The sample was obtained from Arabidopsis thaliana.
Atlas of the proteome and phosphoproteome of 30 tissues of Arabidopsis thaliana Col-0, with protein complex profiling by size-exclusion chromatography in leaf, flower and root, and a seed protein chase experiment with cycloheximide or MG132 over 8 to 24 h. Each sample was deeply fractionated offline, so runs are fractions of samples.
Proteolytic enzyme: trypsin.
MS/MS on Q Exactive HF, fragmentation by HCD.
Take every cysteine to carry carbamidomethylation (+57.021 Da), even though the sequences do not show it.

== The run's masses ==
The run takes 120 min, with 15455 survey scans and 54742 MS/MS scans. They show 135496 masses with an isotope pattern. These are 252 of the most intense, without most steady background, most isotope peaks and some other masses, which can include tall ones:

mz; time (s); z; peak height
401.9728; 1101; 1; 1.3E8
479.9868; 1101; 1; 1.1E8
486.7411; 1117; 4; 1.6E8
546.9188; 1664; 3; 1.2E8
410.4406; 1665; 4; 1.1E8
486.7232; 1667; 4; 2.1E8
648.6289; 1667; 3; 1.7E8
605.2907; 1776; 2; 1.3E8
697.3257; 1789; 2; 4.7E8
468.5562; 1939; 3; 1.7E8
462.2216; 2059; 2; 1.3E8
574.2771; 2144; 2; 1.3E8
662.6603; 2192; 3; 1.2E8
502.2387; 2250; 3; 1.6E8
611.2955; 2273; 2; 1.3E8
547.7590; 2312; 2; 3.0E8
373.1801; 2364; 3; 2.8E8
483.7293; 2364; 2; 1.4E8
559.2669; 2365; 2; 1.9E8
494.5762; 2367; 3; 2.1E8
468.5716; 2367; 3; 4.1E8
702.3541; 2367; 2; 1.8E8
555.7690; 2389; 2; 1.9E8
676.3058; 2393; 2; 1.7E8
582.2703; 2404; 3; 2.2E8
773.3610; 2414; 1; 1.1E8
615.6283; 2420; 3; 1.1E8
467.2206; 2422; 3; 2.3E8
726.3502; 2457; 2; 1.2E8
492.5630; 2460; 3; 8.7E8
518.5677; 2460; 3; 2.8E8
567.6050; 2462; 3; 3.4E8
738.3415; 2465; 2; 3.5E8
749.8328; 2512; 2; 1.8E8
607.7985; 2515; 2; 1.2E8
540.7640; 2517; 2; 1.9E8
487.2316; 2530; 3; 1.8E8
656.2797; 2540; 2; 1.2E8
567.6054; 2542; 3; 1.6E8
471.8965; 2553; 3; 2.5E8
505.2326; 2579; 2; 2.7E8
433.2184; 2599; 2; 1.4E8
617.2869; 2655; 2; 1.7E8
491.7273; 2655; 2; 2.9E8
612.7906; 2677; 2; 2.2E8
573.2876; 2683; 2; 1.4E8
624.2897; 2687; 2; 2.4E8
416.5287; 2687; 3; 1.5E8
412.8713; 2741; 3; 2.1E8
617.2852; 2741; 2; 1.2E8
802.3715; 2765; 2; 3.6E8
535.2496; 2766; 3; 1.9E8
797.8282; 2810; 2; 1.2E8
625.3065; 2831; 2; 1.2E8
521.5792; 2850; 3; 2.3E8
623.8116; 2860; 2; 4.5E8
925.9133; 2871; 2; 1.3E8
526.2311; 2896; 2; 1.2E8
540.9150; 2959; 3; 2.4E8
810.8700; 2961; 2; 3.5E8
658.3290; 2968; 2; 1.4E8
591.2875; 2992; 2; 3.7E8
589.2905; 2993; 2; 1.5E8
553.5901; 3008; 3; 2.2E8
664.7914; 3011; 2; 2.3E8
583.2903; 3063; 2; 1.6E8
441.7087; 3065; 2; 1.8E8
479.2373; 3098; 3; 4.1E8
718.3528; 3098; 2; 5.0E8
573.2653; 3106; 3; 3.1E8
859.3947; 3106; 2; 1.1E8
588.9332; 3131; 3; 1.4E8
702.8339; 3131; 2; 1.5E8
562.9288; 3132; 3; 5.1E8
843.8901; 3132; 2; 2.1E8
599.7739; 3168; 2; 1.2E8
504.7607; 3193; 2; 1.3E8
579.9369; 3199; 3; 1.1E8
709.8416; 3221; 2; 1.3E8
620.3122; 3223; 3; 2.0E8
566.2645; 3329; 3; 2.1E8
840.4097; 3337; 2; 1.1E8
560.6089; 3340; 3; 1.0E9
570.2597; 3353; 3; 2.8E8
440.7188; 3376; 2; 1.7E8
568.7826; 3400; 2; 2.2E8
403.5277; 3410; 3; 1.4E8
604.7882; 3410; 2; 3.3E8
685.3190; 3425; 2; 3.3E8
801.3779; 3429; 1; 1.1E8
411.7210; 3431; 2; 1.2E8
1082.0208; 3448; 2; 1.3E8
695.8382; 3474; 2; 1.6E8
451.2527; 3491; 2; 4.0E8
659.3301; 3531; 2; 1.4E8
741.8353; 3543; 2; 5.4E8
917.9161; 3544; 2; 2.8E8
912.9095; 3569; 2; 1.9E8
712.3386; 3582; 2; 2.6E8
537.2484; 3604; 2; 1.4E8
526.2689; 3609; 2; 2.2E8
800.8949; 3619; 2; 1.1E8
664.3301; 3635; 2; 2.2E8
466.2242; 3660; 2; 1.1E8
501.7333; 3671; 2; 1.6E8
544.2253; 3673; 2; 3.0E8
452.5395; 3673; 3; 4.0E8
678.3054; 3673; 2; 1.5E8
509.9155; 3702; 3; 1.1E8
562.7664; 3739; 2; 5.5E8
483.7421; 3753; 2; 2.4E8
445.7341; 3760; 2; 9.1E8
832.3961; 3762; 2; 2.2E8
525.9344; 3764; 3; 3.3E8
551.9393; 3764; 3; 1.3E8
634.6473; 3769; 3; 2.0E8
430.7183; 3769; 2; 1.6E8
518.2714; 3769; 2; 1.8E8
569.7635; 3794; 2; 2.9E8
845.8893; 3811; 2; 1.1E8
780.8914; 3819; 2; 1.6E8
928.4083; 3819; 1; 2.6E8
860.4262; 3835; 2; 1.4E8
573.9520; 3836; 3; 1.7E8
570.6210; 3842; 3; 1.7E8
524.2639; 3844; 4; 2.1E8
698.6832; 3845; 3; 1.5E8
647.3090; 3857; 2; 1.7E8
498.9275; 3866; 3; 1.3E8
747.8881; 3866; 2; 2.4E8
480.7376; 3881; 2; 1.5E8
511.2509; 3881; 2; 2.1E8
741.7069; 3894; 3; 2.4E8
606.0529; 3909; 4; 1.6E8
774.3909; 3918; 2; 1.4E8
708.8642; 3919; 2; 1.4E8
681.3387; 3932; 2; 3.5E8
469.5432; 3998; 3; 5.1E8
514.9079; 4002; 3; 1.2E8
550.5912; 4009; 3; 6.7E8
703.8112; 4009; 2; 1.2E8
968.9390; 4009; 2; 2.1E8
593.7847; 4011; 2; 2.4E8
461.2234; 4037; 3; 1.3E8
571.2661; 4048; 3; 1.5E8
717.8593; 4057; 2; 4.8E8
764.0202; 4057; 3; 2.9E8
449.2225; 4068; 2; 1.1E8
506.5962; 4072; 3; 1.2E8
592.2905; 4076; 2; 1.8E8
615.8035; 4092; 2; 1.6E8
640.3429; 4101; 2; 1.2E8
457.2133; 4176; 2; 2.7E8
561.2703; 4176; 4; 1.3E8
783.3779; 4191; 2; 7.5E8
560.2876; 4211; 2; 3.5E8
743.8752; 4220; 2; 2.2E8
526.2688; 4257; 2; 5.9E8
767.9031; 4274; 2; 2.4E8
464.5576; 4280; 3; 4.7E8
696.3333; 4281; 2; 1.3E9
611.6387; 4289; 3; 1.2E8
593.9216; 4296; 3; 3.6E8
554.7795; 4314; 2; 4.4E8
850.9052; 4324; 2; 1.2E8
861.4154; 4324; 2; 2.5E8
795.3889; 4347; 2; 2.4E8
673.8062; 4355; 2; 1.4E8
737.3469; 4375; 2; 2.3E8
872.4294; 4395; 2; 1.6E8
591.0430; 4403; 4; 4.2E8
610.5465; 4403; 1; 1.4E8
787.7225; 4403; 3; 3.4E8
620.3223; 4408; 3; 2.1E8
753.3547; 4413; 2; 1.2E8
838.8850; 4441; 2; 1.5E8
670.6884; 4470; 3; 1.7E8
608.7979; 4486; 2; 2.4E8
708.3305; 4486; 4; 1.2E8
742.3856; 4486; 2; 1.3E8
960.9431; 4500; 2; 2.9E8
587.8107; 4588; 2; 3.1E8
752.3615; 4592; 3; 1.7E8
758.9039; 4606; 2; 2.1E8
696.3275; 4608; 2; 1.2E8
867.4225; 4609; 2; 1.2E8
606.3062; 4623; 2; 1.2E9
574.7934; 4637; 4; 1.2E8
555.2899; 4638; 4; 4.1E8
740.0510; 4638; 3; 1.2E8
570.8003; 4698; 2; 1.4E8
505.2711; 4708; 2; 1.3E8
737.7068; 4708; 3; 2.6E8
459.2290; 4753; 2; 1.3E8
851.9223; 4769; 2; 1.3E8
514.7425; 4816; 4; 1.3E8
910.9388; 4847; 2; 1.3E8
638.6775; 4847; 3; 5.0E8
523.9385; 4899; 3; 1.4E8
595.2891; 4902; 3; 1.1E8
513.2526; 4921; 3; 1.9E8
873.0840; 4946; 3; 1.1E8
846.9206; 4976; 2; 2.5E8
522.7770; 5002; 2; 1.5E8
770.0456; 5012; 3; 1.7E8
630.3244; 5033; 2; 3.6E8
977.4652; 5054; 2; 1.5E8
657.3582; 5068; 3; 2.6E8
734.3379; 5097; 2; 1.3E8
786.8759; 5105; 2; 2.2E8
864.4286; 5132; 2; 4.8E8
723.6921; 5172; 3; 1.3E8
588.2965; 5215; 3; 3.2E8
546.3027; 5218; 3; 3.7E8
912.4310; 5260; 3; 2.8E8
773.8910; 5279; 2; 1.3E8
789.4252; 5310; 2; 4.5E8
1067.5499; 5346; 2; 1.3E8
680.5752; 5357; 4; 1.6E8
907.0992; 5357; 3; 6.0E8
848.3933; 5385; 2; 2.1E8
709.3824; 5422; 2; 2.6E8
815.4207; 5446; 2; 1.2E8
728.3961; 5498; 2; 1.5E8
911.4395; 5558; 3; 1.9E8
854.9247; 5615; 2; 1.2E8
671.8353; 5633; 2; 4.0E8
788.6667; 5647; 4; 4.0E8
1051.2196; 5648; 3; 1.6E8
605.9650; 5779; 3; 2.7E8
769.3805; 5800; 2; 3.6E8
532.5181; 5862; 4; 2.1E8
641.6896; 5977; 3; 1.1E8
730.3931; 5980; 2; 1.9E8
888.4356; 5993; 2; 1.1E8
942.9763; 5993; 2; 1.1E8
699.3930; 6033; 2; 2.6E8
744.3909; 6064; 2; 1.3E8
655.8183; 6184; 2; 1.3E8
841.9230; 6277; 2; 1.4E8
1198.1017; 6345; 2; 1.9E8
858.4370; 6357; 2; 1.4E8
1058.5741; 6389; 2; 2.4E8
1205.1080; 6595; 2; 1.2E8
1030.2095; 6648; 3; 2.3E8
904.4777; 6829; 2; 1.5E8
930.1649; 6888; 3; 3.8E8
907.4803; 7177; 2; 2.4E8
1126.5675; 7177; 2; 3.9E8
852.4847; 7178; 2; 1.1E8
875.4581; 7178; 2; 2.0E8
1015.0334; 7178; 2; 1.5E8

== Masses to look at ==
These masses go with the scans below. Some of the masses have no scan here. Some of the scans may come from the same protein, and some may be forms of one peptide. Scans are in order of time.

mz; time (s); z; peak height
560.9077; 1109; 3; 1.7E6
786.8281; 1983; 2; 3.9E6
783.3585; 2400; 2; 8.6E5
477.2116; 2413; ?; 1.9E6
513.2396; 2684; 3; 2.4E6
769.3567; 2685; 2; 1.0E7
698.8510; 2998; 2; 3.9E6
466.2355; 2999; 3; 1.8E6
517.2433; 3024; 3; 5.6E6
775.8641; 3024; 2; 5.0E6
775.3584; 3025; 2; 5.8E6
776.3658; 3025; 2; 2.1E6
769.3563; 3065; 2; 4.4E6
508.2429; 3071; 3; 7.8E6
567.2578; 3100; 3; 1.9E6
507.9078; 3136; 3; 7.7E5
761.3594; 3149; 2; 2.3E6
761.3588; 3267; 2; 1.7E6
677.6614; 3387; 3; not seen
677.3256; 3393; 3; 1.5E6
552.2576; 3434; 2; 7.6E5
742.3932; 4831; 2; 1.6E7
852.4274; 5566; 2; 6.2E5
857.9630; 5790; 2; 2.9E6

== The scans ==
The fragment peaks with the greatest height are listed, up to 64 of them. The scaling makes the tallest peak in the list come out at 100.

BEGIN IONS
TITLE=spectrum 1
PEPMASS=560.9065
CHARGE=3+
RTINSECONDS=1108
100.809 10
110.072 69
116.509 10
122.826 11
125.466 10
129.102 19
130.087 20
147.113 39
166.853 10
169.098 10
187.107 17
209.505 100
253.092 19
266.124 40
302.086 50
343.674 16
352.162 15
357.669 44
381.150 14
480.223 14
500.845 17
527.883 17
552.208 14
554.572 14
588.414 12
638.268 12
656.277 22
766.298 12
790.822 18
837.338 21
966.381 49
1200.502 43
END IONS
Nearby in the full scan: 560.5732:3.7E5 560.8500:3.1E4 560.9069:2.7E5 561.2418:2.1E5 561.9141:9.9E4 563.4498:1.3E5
Peak labels:
- y1 +K, 147.113
- y6, 766.298
- y7 +A, 837.338
- y8 +E, 966.381
- y10 +PH, 1200.502
- y13++ +DHQ, 790.822
- b3 +VDH, 352.162
- b4 +Q, 480.223
- b6++ +PH, 357.669
- y1-H2O, 129.102
- y1-NH3, 130.087
- y11-NH3++, 656.277
- a2, 187.107
- precursor-H2O+++, 554.572
- int DH, 253.092
- int HQ, 266.124
- int DHQ, 381.150
- H immonium, 110.072
First choice: VDHQPHEAENCSEK isolated at M+1
Certainty: 0.99
Other possibilities: none
From: E3 ubiquitin-protein ligase PRT6 (PRT6, F4KCC2)

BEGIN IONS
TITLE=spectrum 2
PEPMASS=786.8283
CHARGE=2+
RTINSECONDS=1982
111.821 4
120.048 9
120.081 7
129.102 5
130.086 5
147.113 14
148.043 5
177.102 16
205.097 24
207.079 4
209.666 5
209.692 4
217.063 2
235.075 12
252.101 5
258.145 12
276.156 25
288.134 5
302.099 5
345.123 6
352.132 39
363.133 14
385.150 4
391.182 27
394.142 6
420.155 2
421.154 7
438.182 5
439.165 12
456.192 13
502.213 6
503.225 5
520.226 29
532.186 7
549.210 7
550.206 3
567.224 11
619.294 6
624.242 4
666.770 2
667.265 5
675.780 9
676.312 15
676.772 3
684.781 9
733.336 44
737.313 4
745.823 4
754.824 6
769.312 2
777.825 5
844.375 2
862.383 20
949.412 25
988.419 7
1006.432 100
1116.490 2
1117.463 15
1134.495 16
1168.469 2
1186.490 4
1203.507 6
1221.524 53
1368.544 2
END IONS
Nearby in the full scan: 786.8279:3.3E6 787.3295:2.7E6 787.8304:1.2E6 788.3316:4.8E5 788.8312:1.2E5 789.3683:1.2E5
Peak labels:
- y1 +K, 147.113
- y2 +E, 276.156
- y3 +D, 391.182
- y4 +E, 520.226
- y5 +V, 619.294
- y6 +G, 676.312
- y7 +G, 733.336
- y8 +E, 862.383
- y9 +S, 949.412
- y10 +G, 1006.432
- y11 +Q, 1134.495
- y12 +S, 1221.524
- y13++ +M[+15.9949], 684.781
- b2 +GF, 205.097
- b3 +M[+15.9949], 352.132
- b4 +S, 439.165
- b5 +Q, 567.224
- b6 +G, 624.242
- y1-H2O, 129.102
- y1-NH3, 130.086
- y2-H2O, 258.145
- y4-H2O, 502.213
- y8-H2O, 844.375
- y10-H2O, 988.419
- y11-H2O, 1116.490
- y11-NH3, 1117.463
- y12-H2O, 1203.507
- y13-H2O++, 675.780
- b3-CH4SO, 288.134
- b4-H2O, 421.154
- b5-CH4SO, 503.225
- b5-H2O, 549.210
- a2, 177.102
- precursor-CH4SO++, 754.824
- precursor-H2O++, 777.825
- int M[+15.9949]S-CO, 207.079
- int M[+15.9949]S-H2O, 217.063
- int M[+15.9949]S, 235.075
- int M[+15.9949]SQ-H2O, 345.123
- int M[+15.9949]SQ, 363.133
- int M[+15.9949]SQG, 420.155
- F immonium, 120.081
First choice: GFM[+15.9949]SQGSEGGVEDEK
Certainty: 0.99
Other possibilities: none
From: Transmembrane protein (At2g23940, A0A5S9X0K8)

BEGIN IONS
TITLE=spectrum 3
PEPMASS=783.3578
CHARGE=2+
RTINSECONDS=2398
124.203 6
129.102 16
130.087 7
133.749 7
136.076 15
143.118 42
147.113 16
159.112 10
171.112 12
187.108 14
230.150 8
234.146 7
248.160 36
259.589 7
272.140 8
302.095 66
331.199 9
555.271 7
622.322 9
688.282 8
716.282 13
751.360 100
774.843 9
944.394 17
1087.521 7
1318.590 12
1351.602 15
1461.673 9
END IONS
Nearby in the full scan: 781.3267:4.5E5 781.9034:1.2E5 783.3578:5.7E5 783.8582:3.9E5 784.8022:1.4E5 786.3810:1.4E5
Peak labels:
- y1 +K, 147.113
- y2 +T, 248.160
- y5 +M[+15.9949]QV, 622.322
- b6, 716.282
- b8 +LD, 944.394
- y1-H2O, 129.102
- y1-NH3, 130.087
- y2-H2O, 230.150
- precursor-CH4SO++, 751.360
- precursor-NH3++, 774.843
First choice: RDAEEDLDM[+15.9949]QVTK
Certainty: 0.90
Other possibilities: none
From: Nucleolin 2 (NUCL2, Q1PEP5)

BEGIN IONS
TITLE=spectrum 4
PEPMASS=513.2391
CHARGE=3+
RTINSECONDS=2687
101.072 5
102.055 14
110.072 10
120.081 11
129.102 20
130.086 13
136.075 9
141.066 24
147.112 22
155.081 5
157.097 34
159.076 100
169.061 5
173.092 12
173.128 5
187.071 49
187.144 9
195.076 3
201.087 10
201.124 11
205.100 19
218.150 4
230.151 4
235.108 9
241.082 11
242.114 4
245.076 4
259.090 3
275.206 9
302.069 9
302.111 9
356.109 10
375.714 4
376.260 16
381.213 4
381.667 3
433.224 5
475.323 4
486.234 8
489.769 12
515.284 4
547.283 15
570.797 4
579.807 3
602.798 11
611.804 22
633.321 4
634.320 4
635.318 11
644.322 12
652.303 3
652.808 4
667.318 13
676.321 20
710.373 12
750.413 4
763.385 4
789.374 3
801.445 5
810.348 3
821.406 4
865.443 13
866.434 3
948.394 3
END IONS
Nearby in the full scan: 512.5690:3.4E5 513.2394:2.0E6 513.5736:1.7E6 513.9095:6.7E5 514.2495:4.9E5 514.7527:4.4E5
Peak labels:
- y1 +K, 147.112
- y2 +K, 275.206
- y3 +T, 376.260
- y4 +V, 475.323
- y6 +M[+15.9949]Q, 750.413
- y6++, 375.714
- y7 +D, 865.443
- y7++, 433.224
- y8++ +L, 489.769
- y9++ +D, 547.283
- y10++ +E, 611.804
- y11++ +E, 676.321
- b2 +DA, 187.071
- y1-H2O, 129.102
- y1-NH3, 130.086
- y7-CH4SO, 801.445
- y9-CH4SO++, 515.284
- y10-CH4SO++, 579.807
- y10-H2O++, 602.798
- y11-CH4SO++, 644.322
- y11-H2O++, 667.318
- b2-H2O, 169.061
- a2, 159.076
- int AE-CO, 173.092
- int VT-CO, 173.128
- int AE, 201.087
- int VT, 201.124
- int TK, 230.151
- int EE-H2O, 241.082
- int ED, 245.076
- int EE, 259.090
- Q immonium, 101.072
- E immonium, 102.055
First choice: DAEEDLDM[+15.9949]QVTKK
Certainty: 0.99
Other possibilities: none
From: Nucleolin 2 (NUCL2, Q1PEP5)

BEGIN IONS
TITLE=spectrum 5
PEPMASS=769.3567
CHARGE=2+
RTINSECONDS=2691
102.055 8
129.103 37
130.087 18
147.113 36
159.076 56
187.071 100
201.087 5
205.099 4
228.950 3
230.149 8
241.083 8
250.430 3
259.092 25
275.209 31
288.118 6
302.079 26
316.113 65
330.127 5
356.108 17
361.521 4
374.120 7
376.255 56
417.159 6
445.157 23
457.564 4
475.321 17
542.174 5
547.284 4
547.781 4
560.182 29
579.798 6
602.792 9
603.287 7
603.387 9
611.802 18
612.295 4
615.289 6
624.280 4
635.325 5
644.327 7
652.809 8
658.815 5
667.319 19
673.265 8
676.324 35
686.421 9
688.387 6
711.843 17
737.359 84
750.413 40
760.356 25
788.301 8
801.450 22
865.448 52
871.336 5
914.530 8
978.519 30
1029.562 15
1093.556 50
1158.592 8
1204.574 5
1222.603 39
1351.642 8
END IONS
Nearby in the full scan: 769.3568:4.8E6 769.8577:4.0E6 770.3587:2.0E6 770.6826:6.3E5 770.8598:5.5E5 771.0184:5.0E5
Same neutral mass as scan 4, in a different charge state and at about the same time. Shared peaks include that scan's y2, y3, y4, y6, y7, y9++, y10++ and y11++.
Peak labels:
- y1 +K, 147.113
- y2 +K, 275.209
- y3 +T, 376.255
- y4 +V, 475.321
- y5 +Q, 603.387
- y6 +M[+15.9949], 750.413
- y7 +D, 865.448
- y8 +L, 978.519
- y9 +D, 1093.556
- y9++, 547.284
- y10 +E, 1222.603
- y10++, 611.802
- y11 +E, 1351.642
- y11++, 676.324
- y12++ +A, 711.843
- b2 +DA, 187.071
- b3 +E, 316.113
- b4 +E, 445.157
- b5 +D, 560.182
- b6 +L, 673.265
- b7 +D, 788.301
- y1-H2O, 129.103
- y1-NH3, 130.087
- y6-CH4SO, 686.421
- y7-CH4SO, 801.450
- y8-CH4SO, 914.530
- y9-CH4SO, 1029.562
- y10-H2O, 1204.574
- y10-H2O++, 602.792
- y10-NH3++, 603.287
- y11-CH4SO++, 644.327
- y11-H2O++, 667.319
- b5-H2O, 542.174
- b8-CH4SO, 871.336
- a2, 159.076
- a3, 288.118
- a4, 417.159
- precursor-CH4SO++, 737.359
- precursor-H2O++, 760.356
- int AE, 201.087
- int TK, 230.149
- int EE-H2O, 241.083
- int EE, 259.092
- int AEE, 330.127
- int EED-H2O, 356.108
- int EED, 374.120
- E immonium, 102.055
- y9++ isotope, 547.781
First choice: DAEEDLDM[+15.9949]QVTKK
Certainty: 0.99
Other possibilities: none
From: Nucleolin 2 (NUCL2, Q1PEP5)

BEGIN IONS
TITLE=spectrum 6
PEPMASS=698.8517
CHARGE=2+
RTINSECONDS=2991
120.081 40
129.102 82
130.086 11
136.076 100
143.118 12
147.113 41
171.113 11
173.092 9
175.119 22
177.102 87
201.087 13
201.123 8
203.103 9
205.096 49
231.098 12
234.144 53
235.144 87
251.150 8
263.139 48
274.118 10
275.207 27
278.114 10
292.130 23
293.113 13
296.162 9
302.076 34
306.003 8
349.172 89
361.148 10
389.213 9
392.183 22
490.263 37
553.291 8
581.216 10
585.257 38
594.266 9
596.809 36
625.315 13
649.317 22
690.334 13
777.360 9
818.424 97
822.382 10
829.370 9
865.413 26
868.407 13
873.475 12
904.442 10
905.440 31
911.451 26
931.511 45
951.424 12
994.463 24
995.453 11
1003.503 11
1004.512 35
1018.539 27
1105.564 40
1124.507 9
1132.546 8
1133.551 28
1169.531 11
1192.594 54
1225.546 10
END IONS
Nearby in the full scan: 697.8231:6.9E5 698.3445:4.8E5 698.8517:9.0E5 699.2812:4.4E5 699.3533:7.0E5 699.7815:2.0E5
Peak labels:
- y1 +K, 147.113
- y2 +K, 275.207
- y7, 818.424
- y8 +L, 931.511
- y9 +S, 1018.539
- y10 +S, 1105.564
- y10++, 553.291
- y11 +S, 1192.594
- y11++, 596.809
- b2 +GF, 205.096
- b3 +S, 292.130
- y1-H2O, 129.102
- y1-NH3, 130.086
- b3-H2O, 274.118
- b4-H2O, 361.148
- a2, 177.102
- precursor-NH3++, 690.334
- F immonium, 120.081
First choice: GFSSSLGEDEIKK
Certainty: 0.99
Other possibilities: none
From: Nucleolin 2 (NUCL2, Q1PEP5)

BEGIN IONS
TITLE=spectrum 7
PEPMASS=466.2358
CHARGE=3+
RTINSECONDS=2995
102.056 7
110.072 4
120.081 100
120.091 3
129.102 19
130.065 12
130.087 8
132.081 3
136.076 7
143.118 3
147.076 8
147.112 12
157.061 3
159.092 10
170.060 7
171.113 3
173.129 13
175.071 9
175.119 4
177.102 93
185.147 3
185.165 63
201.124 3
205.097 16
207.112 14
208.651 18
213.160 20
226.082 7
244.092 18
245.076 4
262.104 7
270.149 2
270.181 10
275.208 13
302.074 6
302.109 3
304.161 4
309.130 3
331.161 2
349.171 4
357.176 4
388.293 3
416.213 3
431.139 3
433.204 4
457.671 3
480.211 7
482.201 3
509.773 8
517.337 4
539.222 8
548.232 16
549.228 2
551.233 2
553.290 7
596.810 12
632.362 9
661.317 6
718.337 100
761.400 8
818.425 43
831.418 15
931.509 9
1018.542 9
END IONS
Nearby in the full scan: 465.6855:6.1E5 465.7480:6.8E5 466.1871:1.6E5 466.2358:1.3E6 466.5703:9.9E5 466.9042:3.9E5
The same neutral mass as scan 6, at another charge and at about the same time. Shared peaks include scan 6's b2, y1, y2, y7, y8, y9, y10++ and y11++.
Peak labels:
- y1 +K, 147.112
- y2 +K, 275.208
- y3 +I, 388.293
- y4 +E, 517.337
- y5 +D, 632.362
- y6 +E, 761.400
- y7 +G, 818.425
- y8 +L, 931.509
- y9 +S, 1018.542
- y9++, 509.773
- y10++ +S, 553.290
- y11++ +S, 596.810
- b2 +GF, 205.097
- y1-H2O, 129.102
- y1-NH3, 130.087
- a2, 177.102
- int LG-CO, 143.118
- int SS-CO, 147.076
- int SS-H2O, 157.061
- int LG, 171.113
- int SL-CO, 173.129
- int SS, 175.071
- int SL, 201.124
- int SSS-H2O, 244.092
- int ED, 245.076
- int SSS, 262.104
- int GEDE, 431.139
- E immonium, 102.056
- F immonium, 120.081
First choice: GFSSSLGEDEIKK
Certainty: 0.99
Other possibilities: none
From: Nucleolin 2 (NUCL2, Q1PEP5)

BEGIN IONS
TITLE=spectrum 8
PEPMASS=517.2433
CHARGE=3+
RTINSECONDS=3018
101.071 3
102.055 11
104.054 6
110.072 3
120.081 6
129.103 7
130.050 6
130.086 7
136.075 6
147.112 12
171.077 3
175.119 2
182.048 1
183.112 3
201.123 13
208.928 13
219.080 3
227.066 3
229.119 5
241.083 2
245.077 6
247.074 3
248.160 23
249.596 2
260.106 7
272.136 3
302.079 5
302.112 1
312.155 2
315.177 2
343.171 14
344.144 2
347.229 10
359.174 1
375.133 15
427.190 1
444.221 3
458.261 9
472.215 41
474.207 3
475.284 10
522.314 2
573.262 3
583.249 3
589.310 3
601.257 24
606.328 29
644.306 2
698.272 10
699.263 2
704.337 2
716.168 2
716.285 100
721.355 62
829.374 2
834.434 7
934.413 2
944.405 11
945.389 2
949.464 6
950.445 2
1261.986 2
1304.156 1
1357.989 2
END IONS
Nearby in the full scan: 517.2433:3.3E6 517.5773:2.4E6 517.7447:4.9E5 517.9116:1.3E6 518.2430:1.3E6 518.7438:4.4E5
Against scan 3, this peptide measures about 15.99 Da lighter. Recurring here: scan 3's b6, b8, y1 and y2. Shifted by that mass: that scan's y5 to 606.328.
Peak labels:
- y1 +K, 147.112
- y2 +T, 248.160
- y3 +V, 347.229
- y4 +Q, 475.284
- y5 +M, 606.328
- y6 +D, 721.355
- y7 +L, 834.434
- y8 +D, 949.464
- b2 +RD, 272.136
- b3 +A, 343.171
- b4 +E, 472.215
- b5 +E, 601.257
- b6 +D, 716.285
- b7 +L, 829.374
- b8 +D, 944.405
- y1-H2O, 129.103
- y1-NH3, 130.086
- y4-NH3, 458.261
- y5-NH3, 589.310
- y6-NH3, 704.337
- b5-H2O, 583.249
- b6-H2O, 698.272
- b6-NH3, 699.263
- a3, 315.177
- a4, 444.221
- a5, 573.262
- int VT-H2O, 183.112
- int VT, 201.123
- int DM-CO, 219.080
- int ED-H2O, 227.066
- int DL, 229.119
- int ED, 245.077
- int DM, 247.074
- int MQ, 260.106
- int DLD, 344.144
- int MQV, 359.174
- int DMQ, 375.133
- Q immonium, 101.071
- E immonium, 102.055
- M immonium, 104.054
First choice: RDAEEDLDMQVTK
Certainty: 0.99
Other possibilities: none
From: Nucleolin 2 (NUCL2, Q1PEP5)

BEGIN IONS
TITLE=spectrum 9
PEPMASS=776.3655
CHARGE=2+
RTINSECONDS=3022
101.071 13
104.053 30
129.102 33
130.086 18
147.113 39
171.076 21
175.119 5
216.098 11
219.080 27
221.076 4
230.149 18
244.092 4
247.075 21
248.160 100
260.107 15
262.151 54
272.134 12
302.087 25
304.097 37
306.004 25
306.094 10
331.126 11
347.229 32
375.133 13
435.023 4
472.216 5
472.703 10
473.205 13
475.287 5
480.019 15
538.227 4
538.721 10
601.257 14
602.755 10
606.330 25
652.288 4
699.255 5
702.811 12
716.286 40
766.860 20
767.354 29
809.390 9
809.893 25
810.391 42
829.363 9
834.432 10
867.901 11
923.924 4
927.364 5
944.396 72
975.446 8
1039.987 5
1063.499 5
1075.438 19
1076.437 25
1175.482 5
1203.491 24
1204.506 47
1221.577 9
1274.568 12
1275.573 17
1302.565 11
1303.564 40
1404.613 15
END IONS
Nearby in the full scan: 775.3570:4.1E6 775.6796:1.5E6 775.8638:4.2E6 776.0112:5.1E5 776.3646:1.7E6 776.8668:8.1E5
Peak labels:
- y1 +K, 147.113
- y2 +T, 248.160
- y3 +V, 347.229
- y4 +Q, 475.287
- y5 +M, 606.330
- y7 +LD, 834.432
- b2 +RD, 272.134
- b4 +AE, 472.216
- b5 +E, 601.257
- b6 +D, 716.286
- b7 +L, 829.363
- b8 +D, 944.396
- b8++, 472.703
- b9 +M, 1075.438
- b9++, 538.227
- b10 +Q, 1203.491
- b11 +V, 1302.565
- y1-H2O, 129.102
- y1-NH3, 130.086
- y2-H2O, 230.149
- b6-NH3, 699.255
- b8-NH3, 927.364
- a11, 1274.568
- int DM-CO, 219.080
- int DM, 247.075
- int MQ, 260.107
- int DMQ, 375.133
- Q immonium, 101.071
- M immonium, 104.053
- b8++ isotope, 473.205
- b9 isotope, 1076.437
- a11 isotope, 1275.573
- b11 isotope, 1303.564
First choice: RDAEEDLDMQVTK isolated at M+2
Certainty: 0.99
Other possibilities: none
From: Nucleolin 2 (NUCL2, Q1PEP5)

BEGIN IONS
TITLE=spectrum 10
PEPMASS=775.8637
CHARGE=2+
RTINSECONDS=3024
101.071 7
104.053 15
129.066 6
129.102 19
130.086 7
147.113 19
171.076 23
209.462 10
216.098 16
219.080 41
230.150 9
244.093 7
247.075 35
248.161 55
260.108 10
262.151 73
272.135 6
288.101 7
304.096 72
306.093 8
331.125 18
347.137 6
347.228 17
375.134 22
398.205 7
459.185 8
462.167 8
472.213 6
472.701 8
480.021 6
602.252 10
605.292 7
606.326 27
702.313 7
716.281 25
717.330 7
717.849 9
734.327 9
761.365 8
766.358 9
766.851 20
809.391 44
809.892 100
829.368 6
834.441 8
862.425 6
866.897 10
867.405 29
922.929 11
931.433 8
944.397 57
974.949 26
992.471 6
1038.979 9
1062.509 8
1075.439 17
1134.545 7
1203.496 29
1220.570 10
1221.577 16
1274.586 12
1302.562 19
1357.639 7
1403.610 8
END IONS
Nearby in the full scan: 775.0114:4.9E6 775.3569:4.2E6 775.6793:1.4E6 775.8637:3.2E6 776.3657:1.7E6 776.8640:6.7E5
Peak labels:
- y1 +K, 147.113
- y2 +T, 248.161
- y3 +V, 347.228
- y5 +MQ, 606.326
- y7 +LD, 834.441
- b2 +RD, 272.135
- b4 +AE, 472.213
- b6 +ED, 716.281
- b7 +L, 829.368
- b8 +D, 944.397
- b8++, 472.701
- b9 +M, 1075.439
- b10 +Q, 1203.496
- b10++, 602.252
- b11 +V, 1302.562
- b12 +T, 1403.610
- b12++, 702.313
- y1-H2O, 129.102
- y1-NH3, 130.086
- y2-H2O, 230.150
- precursor-H2O++, 766.358
- precursor-NH3++, 766.851
- int DMQ, 375.134
- Q immonium, 101.071
- M immonium, 104.053
First choice: RDAEEDLDMQVTK isolated at M+1
Certainty: 0.99
Other possibilities: none
From: Nucleolin 2 (NUCL2, Q1PEP5)

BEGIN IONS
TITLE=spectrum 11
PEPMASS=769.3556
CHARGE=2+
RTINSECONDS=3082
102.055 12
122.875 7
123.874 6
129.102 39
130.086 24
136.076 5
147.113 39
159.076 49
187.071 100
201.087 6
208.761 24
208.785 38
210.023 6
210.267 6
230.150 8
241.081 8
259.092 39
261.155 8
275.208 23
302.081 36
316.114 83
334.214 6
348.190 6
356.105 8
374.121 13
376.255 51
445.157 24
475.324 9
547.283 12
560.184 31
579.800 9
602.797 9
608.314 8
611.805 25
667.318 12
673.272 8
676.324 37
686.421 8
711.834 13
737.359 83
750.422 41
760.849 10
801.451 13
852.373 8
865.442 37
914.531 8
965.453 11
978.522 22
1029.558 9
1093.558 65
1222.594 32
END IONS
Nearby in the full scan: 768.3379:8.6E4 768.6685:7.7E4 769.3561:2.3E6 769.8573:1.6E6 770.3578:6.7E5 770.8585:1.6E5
The same neutral mass as scan 4, at another charge, but 7 min later. Shared peaks include that scan's y2, y3, y4, y6, y7, y9++, y10++ and y11++.
Peak labels:
- y1 +K, 147.113
- y2 +K, 275.208
- y3 +T, 376.255
- y4 +V, 475.324
- y6 +M[+15.9949]Q, 750.422
- y7 +D, 865.442
- y8 +L, 978.522
- y9 +D, 1093.558
- y9++, 547.283
- y10 +E, 1222.594
- y10++, 611.805
- y11++ +E, 676.324
- y12++ +A, 711.834
- b2 +DA, 187.071
- b3 +E, 316.114
- b4 +E, 445.157
- b5 +D, 560.184
- b6 +L, 673.272
- y1-H2O, 129.102
- y1-NH3, 130.086
- y6-CH4SO, 686.421
- y7-CH4SO, 801.451
- y8-CH4SO, 914.531
- y9-CH4SO, 1029.558
- y10-CH4SO++, 579.800
- y10-H2O++, 602.797
- y11-H2O++, 667.318
- a2, 159.076
- precursor-CH4SO++, 737.359
- precursor-NH3++, 760.849
- int AE, 201.087
- int TK, 230.150
- int EE-H2O, 241.081
- int EE, 259.092
- int EED, 374.121
- E immonium, 102.055
First choice: DAEEDLDM[+15.9949]QVTKK
Certainty: 0.99
Other possibilities: none
From: Nucleolin 2 (NUCL2, Q1PEP5)

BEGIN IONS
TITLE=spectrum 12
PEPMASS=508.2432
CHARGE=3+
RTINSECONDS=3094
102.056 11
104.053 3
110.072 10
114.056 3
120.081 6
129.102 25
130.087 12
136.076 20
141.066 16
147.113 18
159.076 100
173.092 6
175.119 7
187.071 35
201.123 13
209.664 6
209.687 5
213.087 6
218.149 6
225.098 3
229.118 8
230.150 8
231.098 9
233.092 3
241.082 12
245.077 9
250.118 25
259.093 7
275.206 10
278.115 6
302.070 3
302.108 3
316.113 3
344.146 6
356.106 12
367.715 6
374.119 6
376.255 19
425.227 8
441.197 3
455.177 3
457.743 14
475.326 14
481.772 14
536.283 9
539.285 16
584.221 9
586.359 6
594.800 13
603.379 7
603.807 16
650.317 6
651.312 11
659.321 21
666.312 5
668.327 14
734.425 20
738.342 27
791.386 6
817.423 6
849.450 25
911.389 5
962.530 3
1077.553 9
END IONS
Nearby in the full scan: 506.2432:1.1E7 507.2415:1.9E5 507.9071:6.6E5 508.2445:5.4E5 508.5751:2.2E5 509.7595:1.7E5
Peak labels:
- y1 +K, 147.113
- y2 +K, 275.206
- y3 +T, 376.255
- y4 +V, 475.326
- y5 +Q, 603.379
- y6 +M, 734.425
- y6++, 367.715
- y7 +D, 849.450
- y7++, 425.227
- y8 +L, 962.530
- y8++, 481.772
- y9 +D, 1077.553
- y9++, 539.285
- y10++ +E, 603.807
- y11++ +E, 668.327
- b2 +DA, 187.071
- b3 +E, 316.113
- y1-H2O, 129.102
- y1-NH3, 130.087
- y5-NH3, 586.359
- y10-H2O++, 594.800
- y11-H2O++, 659.321
- a2, 159.076
- int VT, 201.123
- int DL, 229.118
- int TK, 230.150
- int EE-CO, 231.098
- int EE-H2O, 241.082
- int ED, 245.077
- int EE, 259.093
- int DLD, 344.146
- int EED-H2O, 356.106
- int EED, 374.119
- E immonium, 102.056
- M immonium, 104.053
First choice: DAEEDLDMQVTKK isolated at M+1
Certainty: 0.99
Other possibilities: none
From: Nucleolin 2 (NUCL2, Q1PEP5)

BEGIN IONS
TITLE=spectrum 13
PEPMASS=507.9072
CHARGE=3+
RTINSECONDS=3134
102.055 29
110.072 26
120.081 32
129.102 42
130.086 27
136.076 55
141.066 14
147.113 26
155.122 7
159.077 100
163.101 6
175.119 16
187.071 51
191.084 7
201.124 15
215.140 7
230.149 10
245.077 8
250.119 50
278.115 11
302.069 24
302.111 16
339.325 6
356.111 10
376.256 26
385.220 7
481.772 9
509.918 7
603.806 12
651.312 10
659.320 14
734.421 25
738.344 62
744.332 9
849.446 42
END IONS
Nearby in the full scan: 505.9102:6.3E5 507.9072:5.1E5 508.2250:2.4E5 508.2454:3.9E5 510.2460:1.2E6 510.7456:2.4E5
Against scan 4, the neutral mass is about 16.00 Da lighter. Recurring here: that scan's b2, y1 and y3. Moved by the same mass, divided by the ion's charge: that scan's y6 to 734.421, y7 to 849.446, y8++ to 481.772, y10++ to 603.806.
Peak labels:
- y1 +K, 147.113
- y3 +TK, 376.256
- y6 +MQV, 734.421
- y7 +D, 849.446
- y8++ +L, 481.772
- y10++ +ED, 603.806
- b2 +DA, 187.071
- y1-H2O, 129.102
- y1-NH3, 130.086
- y11-H2O++, 659.320
- a2, 159.077
- int VT, 201.124
- int TK, 230.149
- int ED, 245.077
- E immonium, 102.055
First choice: DAEEDLDMQVTKK
Certainty: 0.99
Other possibilities: none
From: Nucleolin 2 (NUCL2, Q1PEP5)

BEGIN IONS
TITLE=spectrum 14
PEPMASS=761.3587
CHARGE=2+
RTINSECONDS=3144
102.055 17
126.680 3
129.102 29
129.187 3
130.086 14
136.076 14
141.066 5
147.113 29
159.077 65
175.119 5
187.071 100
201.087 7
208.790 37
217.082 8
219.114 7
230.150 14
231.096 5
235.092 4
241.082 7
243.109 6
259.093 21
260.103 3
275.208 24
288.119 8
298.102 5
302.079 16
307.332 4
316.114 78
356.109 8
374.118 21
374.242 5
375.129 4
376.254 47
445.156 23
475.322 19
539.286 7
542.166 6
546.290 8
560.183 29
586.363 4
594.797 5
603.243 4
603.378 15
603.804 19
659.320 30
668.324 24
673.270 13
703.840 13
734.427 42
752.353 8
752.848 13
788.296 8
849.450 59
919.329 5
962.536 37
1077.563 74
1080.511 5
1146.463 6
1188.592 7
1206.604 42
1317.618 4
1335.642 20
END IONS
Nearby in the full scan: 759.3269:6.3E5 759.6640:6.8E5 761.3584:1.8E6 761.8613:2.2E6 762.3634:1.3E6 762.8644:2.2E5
The same neutral mass as scan 13, at another charge and at about the same time. Shared peaks include that scan's b2, y1, y3, y6, y7 and y10++.
Peak labels:
- y1 +K, 147.113
- y2 +K, 275.208
- y3 +T, 376.254
- y4 +V, 475.322
- y5 +Q, 603.378
- y6 +M, 734.427
- y7 +D, 849.450
- y8 +L, 962.536
- y9 +D, 1077.563
- y9++, 539.286
- y10 +E, 1206.604
- y10++, 603.804
- y11 +E, 1335.642
- y11++, 668.324
- y12++ +A, 703.840
- b2 +DA, 187.071
- b3 +E, 316.114
- b4 +E, 445.156
- b5 +D, 560.183
- b6 +L, 673.270
- b7 +D, 788.296
- b8 +M, 919.329
- b10 +QV, 1146.463
- y1-H2O, 129.102
- y1-NH3, 130.086
- y5-NH3, 586.363
- y10-H2O, 1188.592
- y10-H2O++, 594.797
- y11-H2O, 1317.618
- y11-H2O++, 659.320
- b3-H2O, 298.102
- b5-H2O, 542.166
- a2, 159.077
- a3, 288.119
- precursor-H2O++, 752.353
- precursor-NH3++, 752.848
- int AE, 201.087
- int TK, 230.150
- int EE-CO, 231.096
- int EE-H2O, 241.082
- int EE, 259.093
- int EED-H2O, 356.109
- int EED, 374.118
- E immonium, 102.055
First choice: DAEEDLDMQVTKK
Certainty: 0.99
Other possibilities: none
From: Nucleolin 2 (NUCL2, Q1PEP5)

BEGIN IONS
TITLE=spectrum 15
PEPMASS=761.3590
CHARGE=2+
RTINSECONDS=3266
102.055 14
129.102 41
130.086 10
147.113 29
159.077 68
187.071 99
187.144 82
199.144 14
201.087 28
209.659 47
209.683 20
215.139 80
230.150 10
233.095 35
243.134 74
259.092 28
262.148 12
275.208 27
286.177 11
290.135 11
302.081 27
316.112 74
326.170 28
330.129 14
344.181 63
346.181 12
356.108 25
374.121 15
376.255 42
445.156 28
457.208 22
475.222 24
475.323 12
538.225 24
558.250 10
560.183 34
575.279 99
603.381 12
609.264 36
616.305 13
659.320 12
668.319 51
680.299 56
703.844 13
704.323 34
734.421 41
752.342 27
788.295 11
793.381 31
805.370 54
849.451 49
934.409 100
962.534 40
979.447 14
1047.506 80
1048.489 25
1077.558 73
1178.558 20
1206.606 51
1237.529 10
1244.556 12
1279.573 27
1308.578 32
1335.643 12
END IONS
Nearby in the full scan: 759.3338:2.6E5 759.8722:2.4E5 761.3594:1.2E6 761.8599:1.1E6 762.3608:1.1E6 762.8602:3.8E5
Same precursor as scan 14, but 2 min later. Recurring here: that scan's y6, y7, y8, y9, y10, y11, y11++ and y12++.
Peak labels:
- y1 +K, 147.113
- y2 +K, 275.208
- y3 +T, 376.255
- y4 +V, 475.323
- y5 +Q, 603.381
- y6 +M, 734.421
- y7 +D, 849.451
- y8 +L, 962.534
- y9 +D, 1077.558
- y10 +E, 1206.606
- y11 +E, 1335.643
- y11++, 668.319
- y12++ +A, 703.844
- b2 +DA, 187.071
- b3 +E, 316.112
- b4 +E, 445.156
- b5 +D, 560.183
- b7 +LD, 788.295
- y1-H2O, 129.102
- y1-NH3, 130.086
- y11-H2O++, 659.320
- a2, 159.077
- int AEE, 330.129
- int EED-H2O, 356.108
- int EED, 374.121
- E immonium, 102.055
First choice: DAEEDLDMQVTKK
Certainty: 0.99
Other possibilities: none
From: Nucleolin 2 (NUCL2, Q1PEP5)

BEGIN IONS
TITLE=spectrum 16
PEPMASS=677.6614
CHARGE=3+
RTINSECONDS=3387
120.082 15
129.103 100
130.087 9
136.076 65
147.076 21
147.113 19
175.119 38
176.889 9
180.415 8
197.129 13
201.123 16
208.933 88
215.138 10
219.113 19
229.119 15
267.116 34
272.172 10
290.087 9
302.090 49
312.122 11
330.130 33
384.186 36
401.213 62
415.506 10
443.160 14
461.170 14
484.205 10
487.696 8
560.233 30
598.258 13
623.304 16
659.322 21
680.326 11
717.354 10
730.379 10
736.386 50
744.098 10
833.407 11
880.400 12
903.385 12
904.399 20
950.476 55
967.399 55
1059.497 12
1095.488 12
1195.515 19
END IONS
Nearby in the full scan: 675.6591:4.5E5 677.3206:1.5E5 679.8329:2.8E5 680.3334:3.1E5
Peak labels:
- y1 +K, 147.113
- y5, 680.326
- y8 +GDD, 967.399
- y8++, 484.205
- y10 +DL, 1195.515
- y10++, 598.258
- b5, 623.304
- b6 +L, 736.386
- b8 +VD, 950.476
- y1-H2O, 129.103
- y1-NH3, 130.087
- Y immonium, 136.076
First choice: KYETTLVDLGDDEEM[+15.9949]KK isolated at M+1
Certainty: 0.90
Other possibilities: none
From: At1g31870 (BUD13, Q9C6S8)

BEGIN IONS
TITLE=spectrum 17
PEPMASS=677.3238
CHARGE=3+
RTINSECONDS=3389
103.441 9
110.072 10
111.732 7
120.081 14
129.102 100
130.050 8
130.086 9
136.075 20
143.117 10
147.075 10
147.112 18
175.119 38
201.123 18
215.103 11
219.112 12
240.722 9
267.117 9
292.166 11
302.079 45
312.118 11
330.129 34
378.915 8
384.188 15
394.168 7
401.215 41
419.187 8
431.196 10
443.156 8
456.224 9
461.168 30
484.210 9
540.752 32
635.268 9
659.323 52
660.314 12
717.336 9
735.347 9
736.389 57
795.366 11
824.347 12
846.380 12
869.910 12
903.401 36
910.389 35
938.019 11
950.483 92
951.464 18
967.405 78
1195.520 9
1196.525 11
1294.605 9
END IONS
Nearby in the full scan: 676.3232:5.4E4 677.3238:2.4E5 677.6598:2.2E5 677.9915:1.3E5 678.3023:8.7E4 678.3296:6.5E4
Peak labels:
- y1 +K, 147.112
- y6, 795.366
- y7 +D, 910.389
- y8 +G, 967.405
- y8++, 484.210
- y9++ +L, 540.752
- y10 +D, 1195.520
- y11 +V, 1294.605
- y15++, 869.910
- b2 +KY, 292.166
- b6, 736.389
- b8 +VD, 950.483
- y1-H2O, 129.102
- y1-NH3, 130.086
- Y immonium, 136.075
- y10 isotope, 1196.525
First choice: KYETTLVDLGDDEEM[+15.9949]KK
Certainty: 0.99
Other possibilities: none
From: At1g31870 (BUD13, Q9C6S8)

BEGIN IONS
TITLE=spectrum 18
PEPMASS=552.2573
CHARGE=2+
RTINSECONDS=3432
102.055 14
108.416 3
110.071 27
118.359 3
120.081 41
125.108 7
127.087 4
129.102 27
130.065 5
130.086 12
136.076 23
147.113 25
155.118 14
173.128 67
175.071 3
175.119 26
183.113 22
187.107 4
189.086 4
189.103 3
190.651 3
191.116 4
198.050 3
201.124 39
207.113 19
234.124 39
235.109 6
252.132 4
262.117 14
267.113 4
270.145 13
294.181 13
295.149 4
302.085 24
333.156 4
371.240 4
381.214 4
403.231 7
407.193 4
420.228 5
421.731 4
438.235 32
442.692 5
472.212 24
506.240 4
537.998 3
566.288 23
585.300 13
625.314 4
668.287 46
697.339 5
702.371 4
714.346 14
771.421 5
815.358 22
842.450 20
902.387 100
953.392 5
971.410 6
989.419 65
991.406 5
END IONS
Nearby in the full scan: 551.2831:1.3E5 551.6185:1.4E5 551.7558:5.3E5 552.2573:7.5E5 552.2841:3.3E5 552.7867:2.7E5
Peak labels:
- y1 +K, 147.113
- y2 +F, 294.181
- y3 +S, 381.214
- y4 +G, 438.235
- y6 +DD, 668.287
- y7 +F, 815.358
- y8 +S, 902.387
- y9 +S, 989.419
- b2 +LS, 201.124
- y1-H2O, 129.102
- y1-NH3, 130.086
- y4-H2O, 420.228
- y8-H2O++, 442.692
- y9-H2O, 971.410
- b2-H2O, 183.113
- b3-H2O, 270.145
- a2, 173.128
- int SS, 175.071
- int SF-CO, 207.113
- int SF, 235.109
- F immonium, 120.081
First choice: LSSFDDGSFK isolated at M+1
Certainty: 0.99
Other possibilities: none
From: Nucleolin 2 (NUCL2, Q1PEP5)

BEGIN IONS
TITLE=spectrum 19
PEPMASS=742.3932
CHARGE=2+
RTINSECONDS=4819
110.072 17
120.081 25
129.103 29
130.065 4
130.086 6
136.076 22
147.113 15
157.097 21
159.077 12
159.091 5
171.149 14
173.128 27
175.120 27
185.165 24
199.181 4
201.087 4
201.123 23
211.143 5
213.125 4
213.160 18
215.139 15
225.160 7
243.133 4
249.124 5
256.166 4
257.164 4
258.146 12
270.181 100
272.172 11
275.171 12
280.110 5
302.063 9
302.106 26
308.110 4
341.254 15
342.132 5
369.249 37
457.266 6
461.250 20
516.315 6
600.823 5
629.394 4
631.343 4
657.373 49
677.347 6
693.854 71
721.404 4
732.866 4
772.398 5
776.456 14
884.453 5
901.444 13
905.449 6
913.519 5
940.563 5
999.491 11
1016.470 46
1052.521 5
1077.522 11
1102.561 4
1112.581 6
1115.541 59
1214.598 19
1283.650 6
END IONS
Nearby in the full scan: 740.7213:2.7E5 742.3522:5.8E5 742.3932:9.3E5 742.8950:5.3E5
Peak labels:
- y1 +K, 147.113
- y2 +Q, 275.171
- y3 +W, 461.250
- y5 +PV, 657.373
- y6 +D, 772.398
- y7 +E, 901.444
- y8 +D, 1016.470
- y9 +V, 1115.541
- y10 +V, 1214.598
- b2 +GV, 157.097
- b3 +L, 270.181
- b4 +V, 369.249
- y1-NH3, 130.086
- y2-NH3, 258.146
- a2, 129.103
- a4, 341.254
- int VL-CO, 185.165
- int VL, 213.160
- int EDP, 342.132
- W immonium, 159.091
First choice: GVLVVDEDPVWQK
Certainty: 0.99
Other possibilities: none
From: At1g31870 (BUD13, Q9C6S8)

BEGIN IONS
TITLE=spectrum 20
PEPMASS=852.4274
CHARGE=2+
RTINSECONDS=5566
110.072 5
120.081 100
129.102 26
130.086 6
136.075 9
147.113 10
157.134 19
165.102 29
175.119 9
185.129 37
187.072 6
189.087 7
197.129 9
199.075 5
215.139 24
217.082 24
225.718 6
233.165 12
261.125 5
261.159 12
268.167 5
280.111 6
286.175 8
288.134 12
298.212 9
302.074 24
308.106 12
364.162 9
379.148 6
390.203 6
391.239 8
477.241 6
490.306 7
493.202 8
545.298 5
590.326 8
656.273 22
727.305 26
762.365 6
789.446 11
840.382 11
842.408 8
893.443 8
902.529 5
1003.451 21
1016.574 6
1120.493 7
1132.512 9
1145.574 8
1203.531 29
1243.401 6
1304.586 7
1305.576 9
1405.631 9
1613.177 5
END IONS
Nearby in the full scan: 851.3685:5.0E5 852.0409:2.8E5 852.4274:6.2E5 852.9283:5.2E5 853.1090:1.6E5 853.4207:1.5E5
Peak labels:
- y1 +K, 147.113
- y3 +ML, 391.239
- y4 +V, 490.306
- y7 +EAV, 789.446
- y8 +I, 902.529
- y9 +N, 1016.574
- b2 +SE, 217.082
- y1-H2O, 129.102
- y1-NH3, 130.086
- b2-H2O, 199.075
- a2, 189.087
First choice: SELNDENIEAVVMLK
Certainty: 0.90
Other possibilities: none
From: Receptor Serine/Threonine kinase-like protein (At4g18250, F4JQT1)
Apparently also in the isolation window: IALTTAEYLAYECGK [z=2] - b2 185.129, b3 298.212, y3 364.162, y5 656.273, y6 727.305, y8 1003.451, y10 1203.531, y11 1304.586, y12 1405.631

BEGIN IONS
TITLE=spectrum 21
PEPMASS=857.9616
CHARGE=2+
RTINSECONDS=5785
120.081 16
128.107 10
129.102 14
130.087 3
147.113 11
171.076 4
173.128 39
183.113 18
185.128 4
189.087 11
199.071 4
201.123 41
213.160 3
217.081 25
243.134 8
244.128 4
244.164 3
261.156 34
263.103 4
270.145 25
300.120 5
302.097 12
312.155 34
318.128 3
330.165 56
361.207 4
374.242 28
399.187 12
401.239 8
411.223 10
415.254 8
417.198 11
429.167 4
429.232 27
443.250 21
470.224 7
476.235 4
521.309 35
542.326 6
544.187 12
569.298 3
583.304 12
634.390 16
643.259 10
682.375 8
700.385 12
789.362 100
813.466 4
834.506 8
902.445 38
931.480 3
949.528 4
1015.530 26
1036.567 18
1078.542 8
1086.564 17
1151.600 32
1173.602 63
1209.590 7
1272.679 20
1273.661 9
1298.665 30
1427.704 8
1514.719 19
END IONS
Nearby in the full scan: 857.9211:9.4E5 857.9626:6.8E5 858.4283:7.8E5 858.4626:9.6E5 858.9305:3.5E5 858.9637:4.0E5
Peak labels:
- y1 +K, 147.113
- y3 +DV, 361.207
- y4 +D, 476.235
- y7 +PTD, 789.362
- y8 +L, 902.445
- y9 +L, 1015.530
- y10 +A, 1086.564
- y11 +S, 1173.602
- y12 +V, 1272.679
- b2 +IS, 201.123
- b3 +E, 330.165
- b4 +L, 443.250
- b7 +VSA, 700.385
- b8 +L, 813.466
- y1-H2O, 129.102
- y1-NH3, 130.087
- b2-H2O, 183.113
- b3-H2O, 312.155
- b7-H2O, 682.375
- a2, 173.128
- a4, 415.254
- int AL, 185.128
- int SE-CO, 189.087
- int SE-H2O, 199.071
- int LV, 213.160
- int SE, 217.081
- int EL, 243.134
- int SELV, 429.232
- int PTDDD, 544.187
- int PTDDDV, 643.259
First choice: ISELVSALLPTDDDVK
Certainty: 0.99
Other possibilities: none
From: E3 ubiquitin-protein ligase PRT6 (PRT6, F4KCC2)
Apparently also in the isolation window: VTSEFDSDSLLFLNK [z=2] - y2 261.156, y3 374.242, b4 417.198, y4 521.309, y5 634.390, y7 834.506, y9 1036.567, y10 1151.600, y11 1298.665, y12 1427.704

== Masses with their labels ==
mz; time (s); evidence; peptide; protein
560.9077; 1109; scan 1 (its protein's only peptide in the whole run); VDHQPHEAENCSEK isolated at M+1; PRT6 (rests on one peptide)
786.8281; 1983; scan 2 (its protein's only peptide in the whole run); GFM[+15.9949]SQGSEGGVEDEK; Transmembrane protein (A0A5S9X0K8) (rests on one peptide)
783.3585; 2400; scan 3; RDAEEDLDM[+15.9949]QVTK; NUCL2
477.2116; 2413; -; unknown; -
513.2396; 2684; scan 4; DAEEDLDM[+15.9949]QVTKK; NUCL2
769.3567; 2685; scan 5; DAEEDLDM[+15.9949]QVTKK; NUCL2
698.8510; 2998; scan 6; GFSSSLGEDEIKK; NUCL2
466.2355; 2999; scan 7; GFSSSLGEDEIKK; NUCL2
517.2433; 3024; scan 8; RDAEEDLDMQVTK; NUCL2
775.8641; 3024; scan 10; RDAEEDLDMQVTK isolated at M+1; NUCL2
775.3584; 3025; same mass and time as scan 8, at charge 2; RDAEEDLDMQVTK; NUCL2
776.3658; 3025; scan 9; RDAEEDLDMQVTK isolated at M+2; NUCL2
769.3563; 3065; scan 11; DAEEDLDM[+15.9949]QVTKK; NUCL2
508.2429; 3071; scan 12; DAEEDLDMQVTKK isolated at M+1; NUCL2
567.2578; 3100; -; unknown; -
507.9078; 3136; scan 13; DAEEDLDMQVTKK; NUCL2
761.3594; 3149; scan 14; DAEEDLDMQVTKK; NUCL2
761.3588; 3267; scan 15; DAEEDLDMQVTKK; NUCL2
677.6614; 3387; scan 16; KYETTLVDLGDDEEM[+15.9949]KK isolated at M+1; BUD13
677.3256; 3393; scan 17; KYETTLVDLGDDEEM[+15.9949]KK; BUD13
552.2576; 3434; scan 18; LSSFDDGSFK isolated at M+1; NUCL2
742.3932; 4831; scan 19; GVLVVDEDPVWQK; BUD13
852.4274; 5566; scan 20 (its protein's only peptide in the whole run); SELNDENIEAVVMLK; Receptor Serine/Threonine kinase-like protein (F4JQT1) (rests on one peptide)
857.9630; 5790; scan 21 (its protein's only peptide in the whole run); ISELVSALLPTDDDVK; PRT6 (rests on one peptide)

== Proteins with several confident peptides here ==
- Scans 1 and 21: 2 peptides of E3 ubiquitin-protein ligase PRT6 (PRT6, F4KCC2). These scans cover residues 49-64 and 1337-1350 of its 2006 residues.
- Scans 3, 4, 5, 6, 7, 8, 9, 10, 11, 12, 13, 14, 15 and 18: 4 peptides of Nucleolin 2 (NUCL2, Q1PEP5). These scans cover residues 27-40, 415-424 and 485-497 of its 636 residues.
- Scans 16, 17 and 19: 2 peptides of At1g31870 (BUD13, Q9C6S8). These scans cover residues 39-51 and 476-492 of its 561 residues.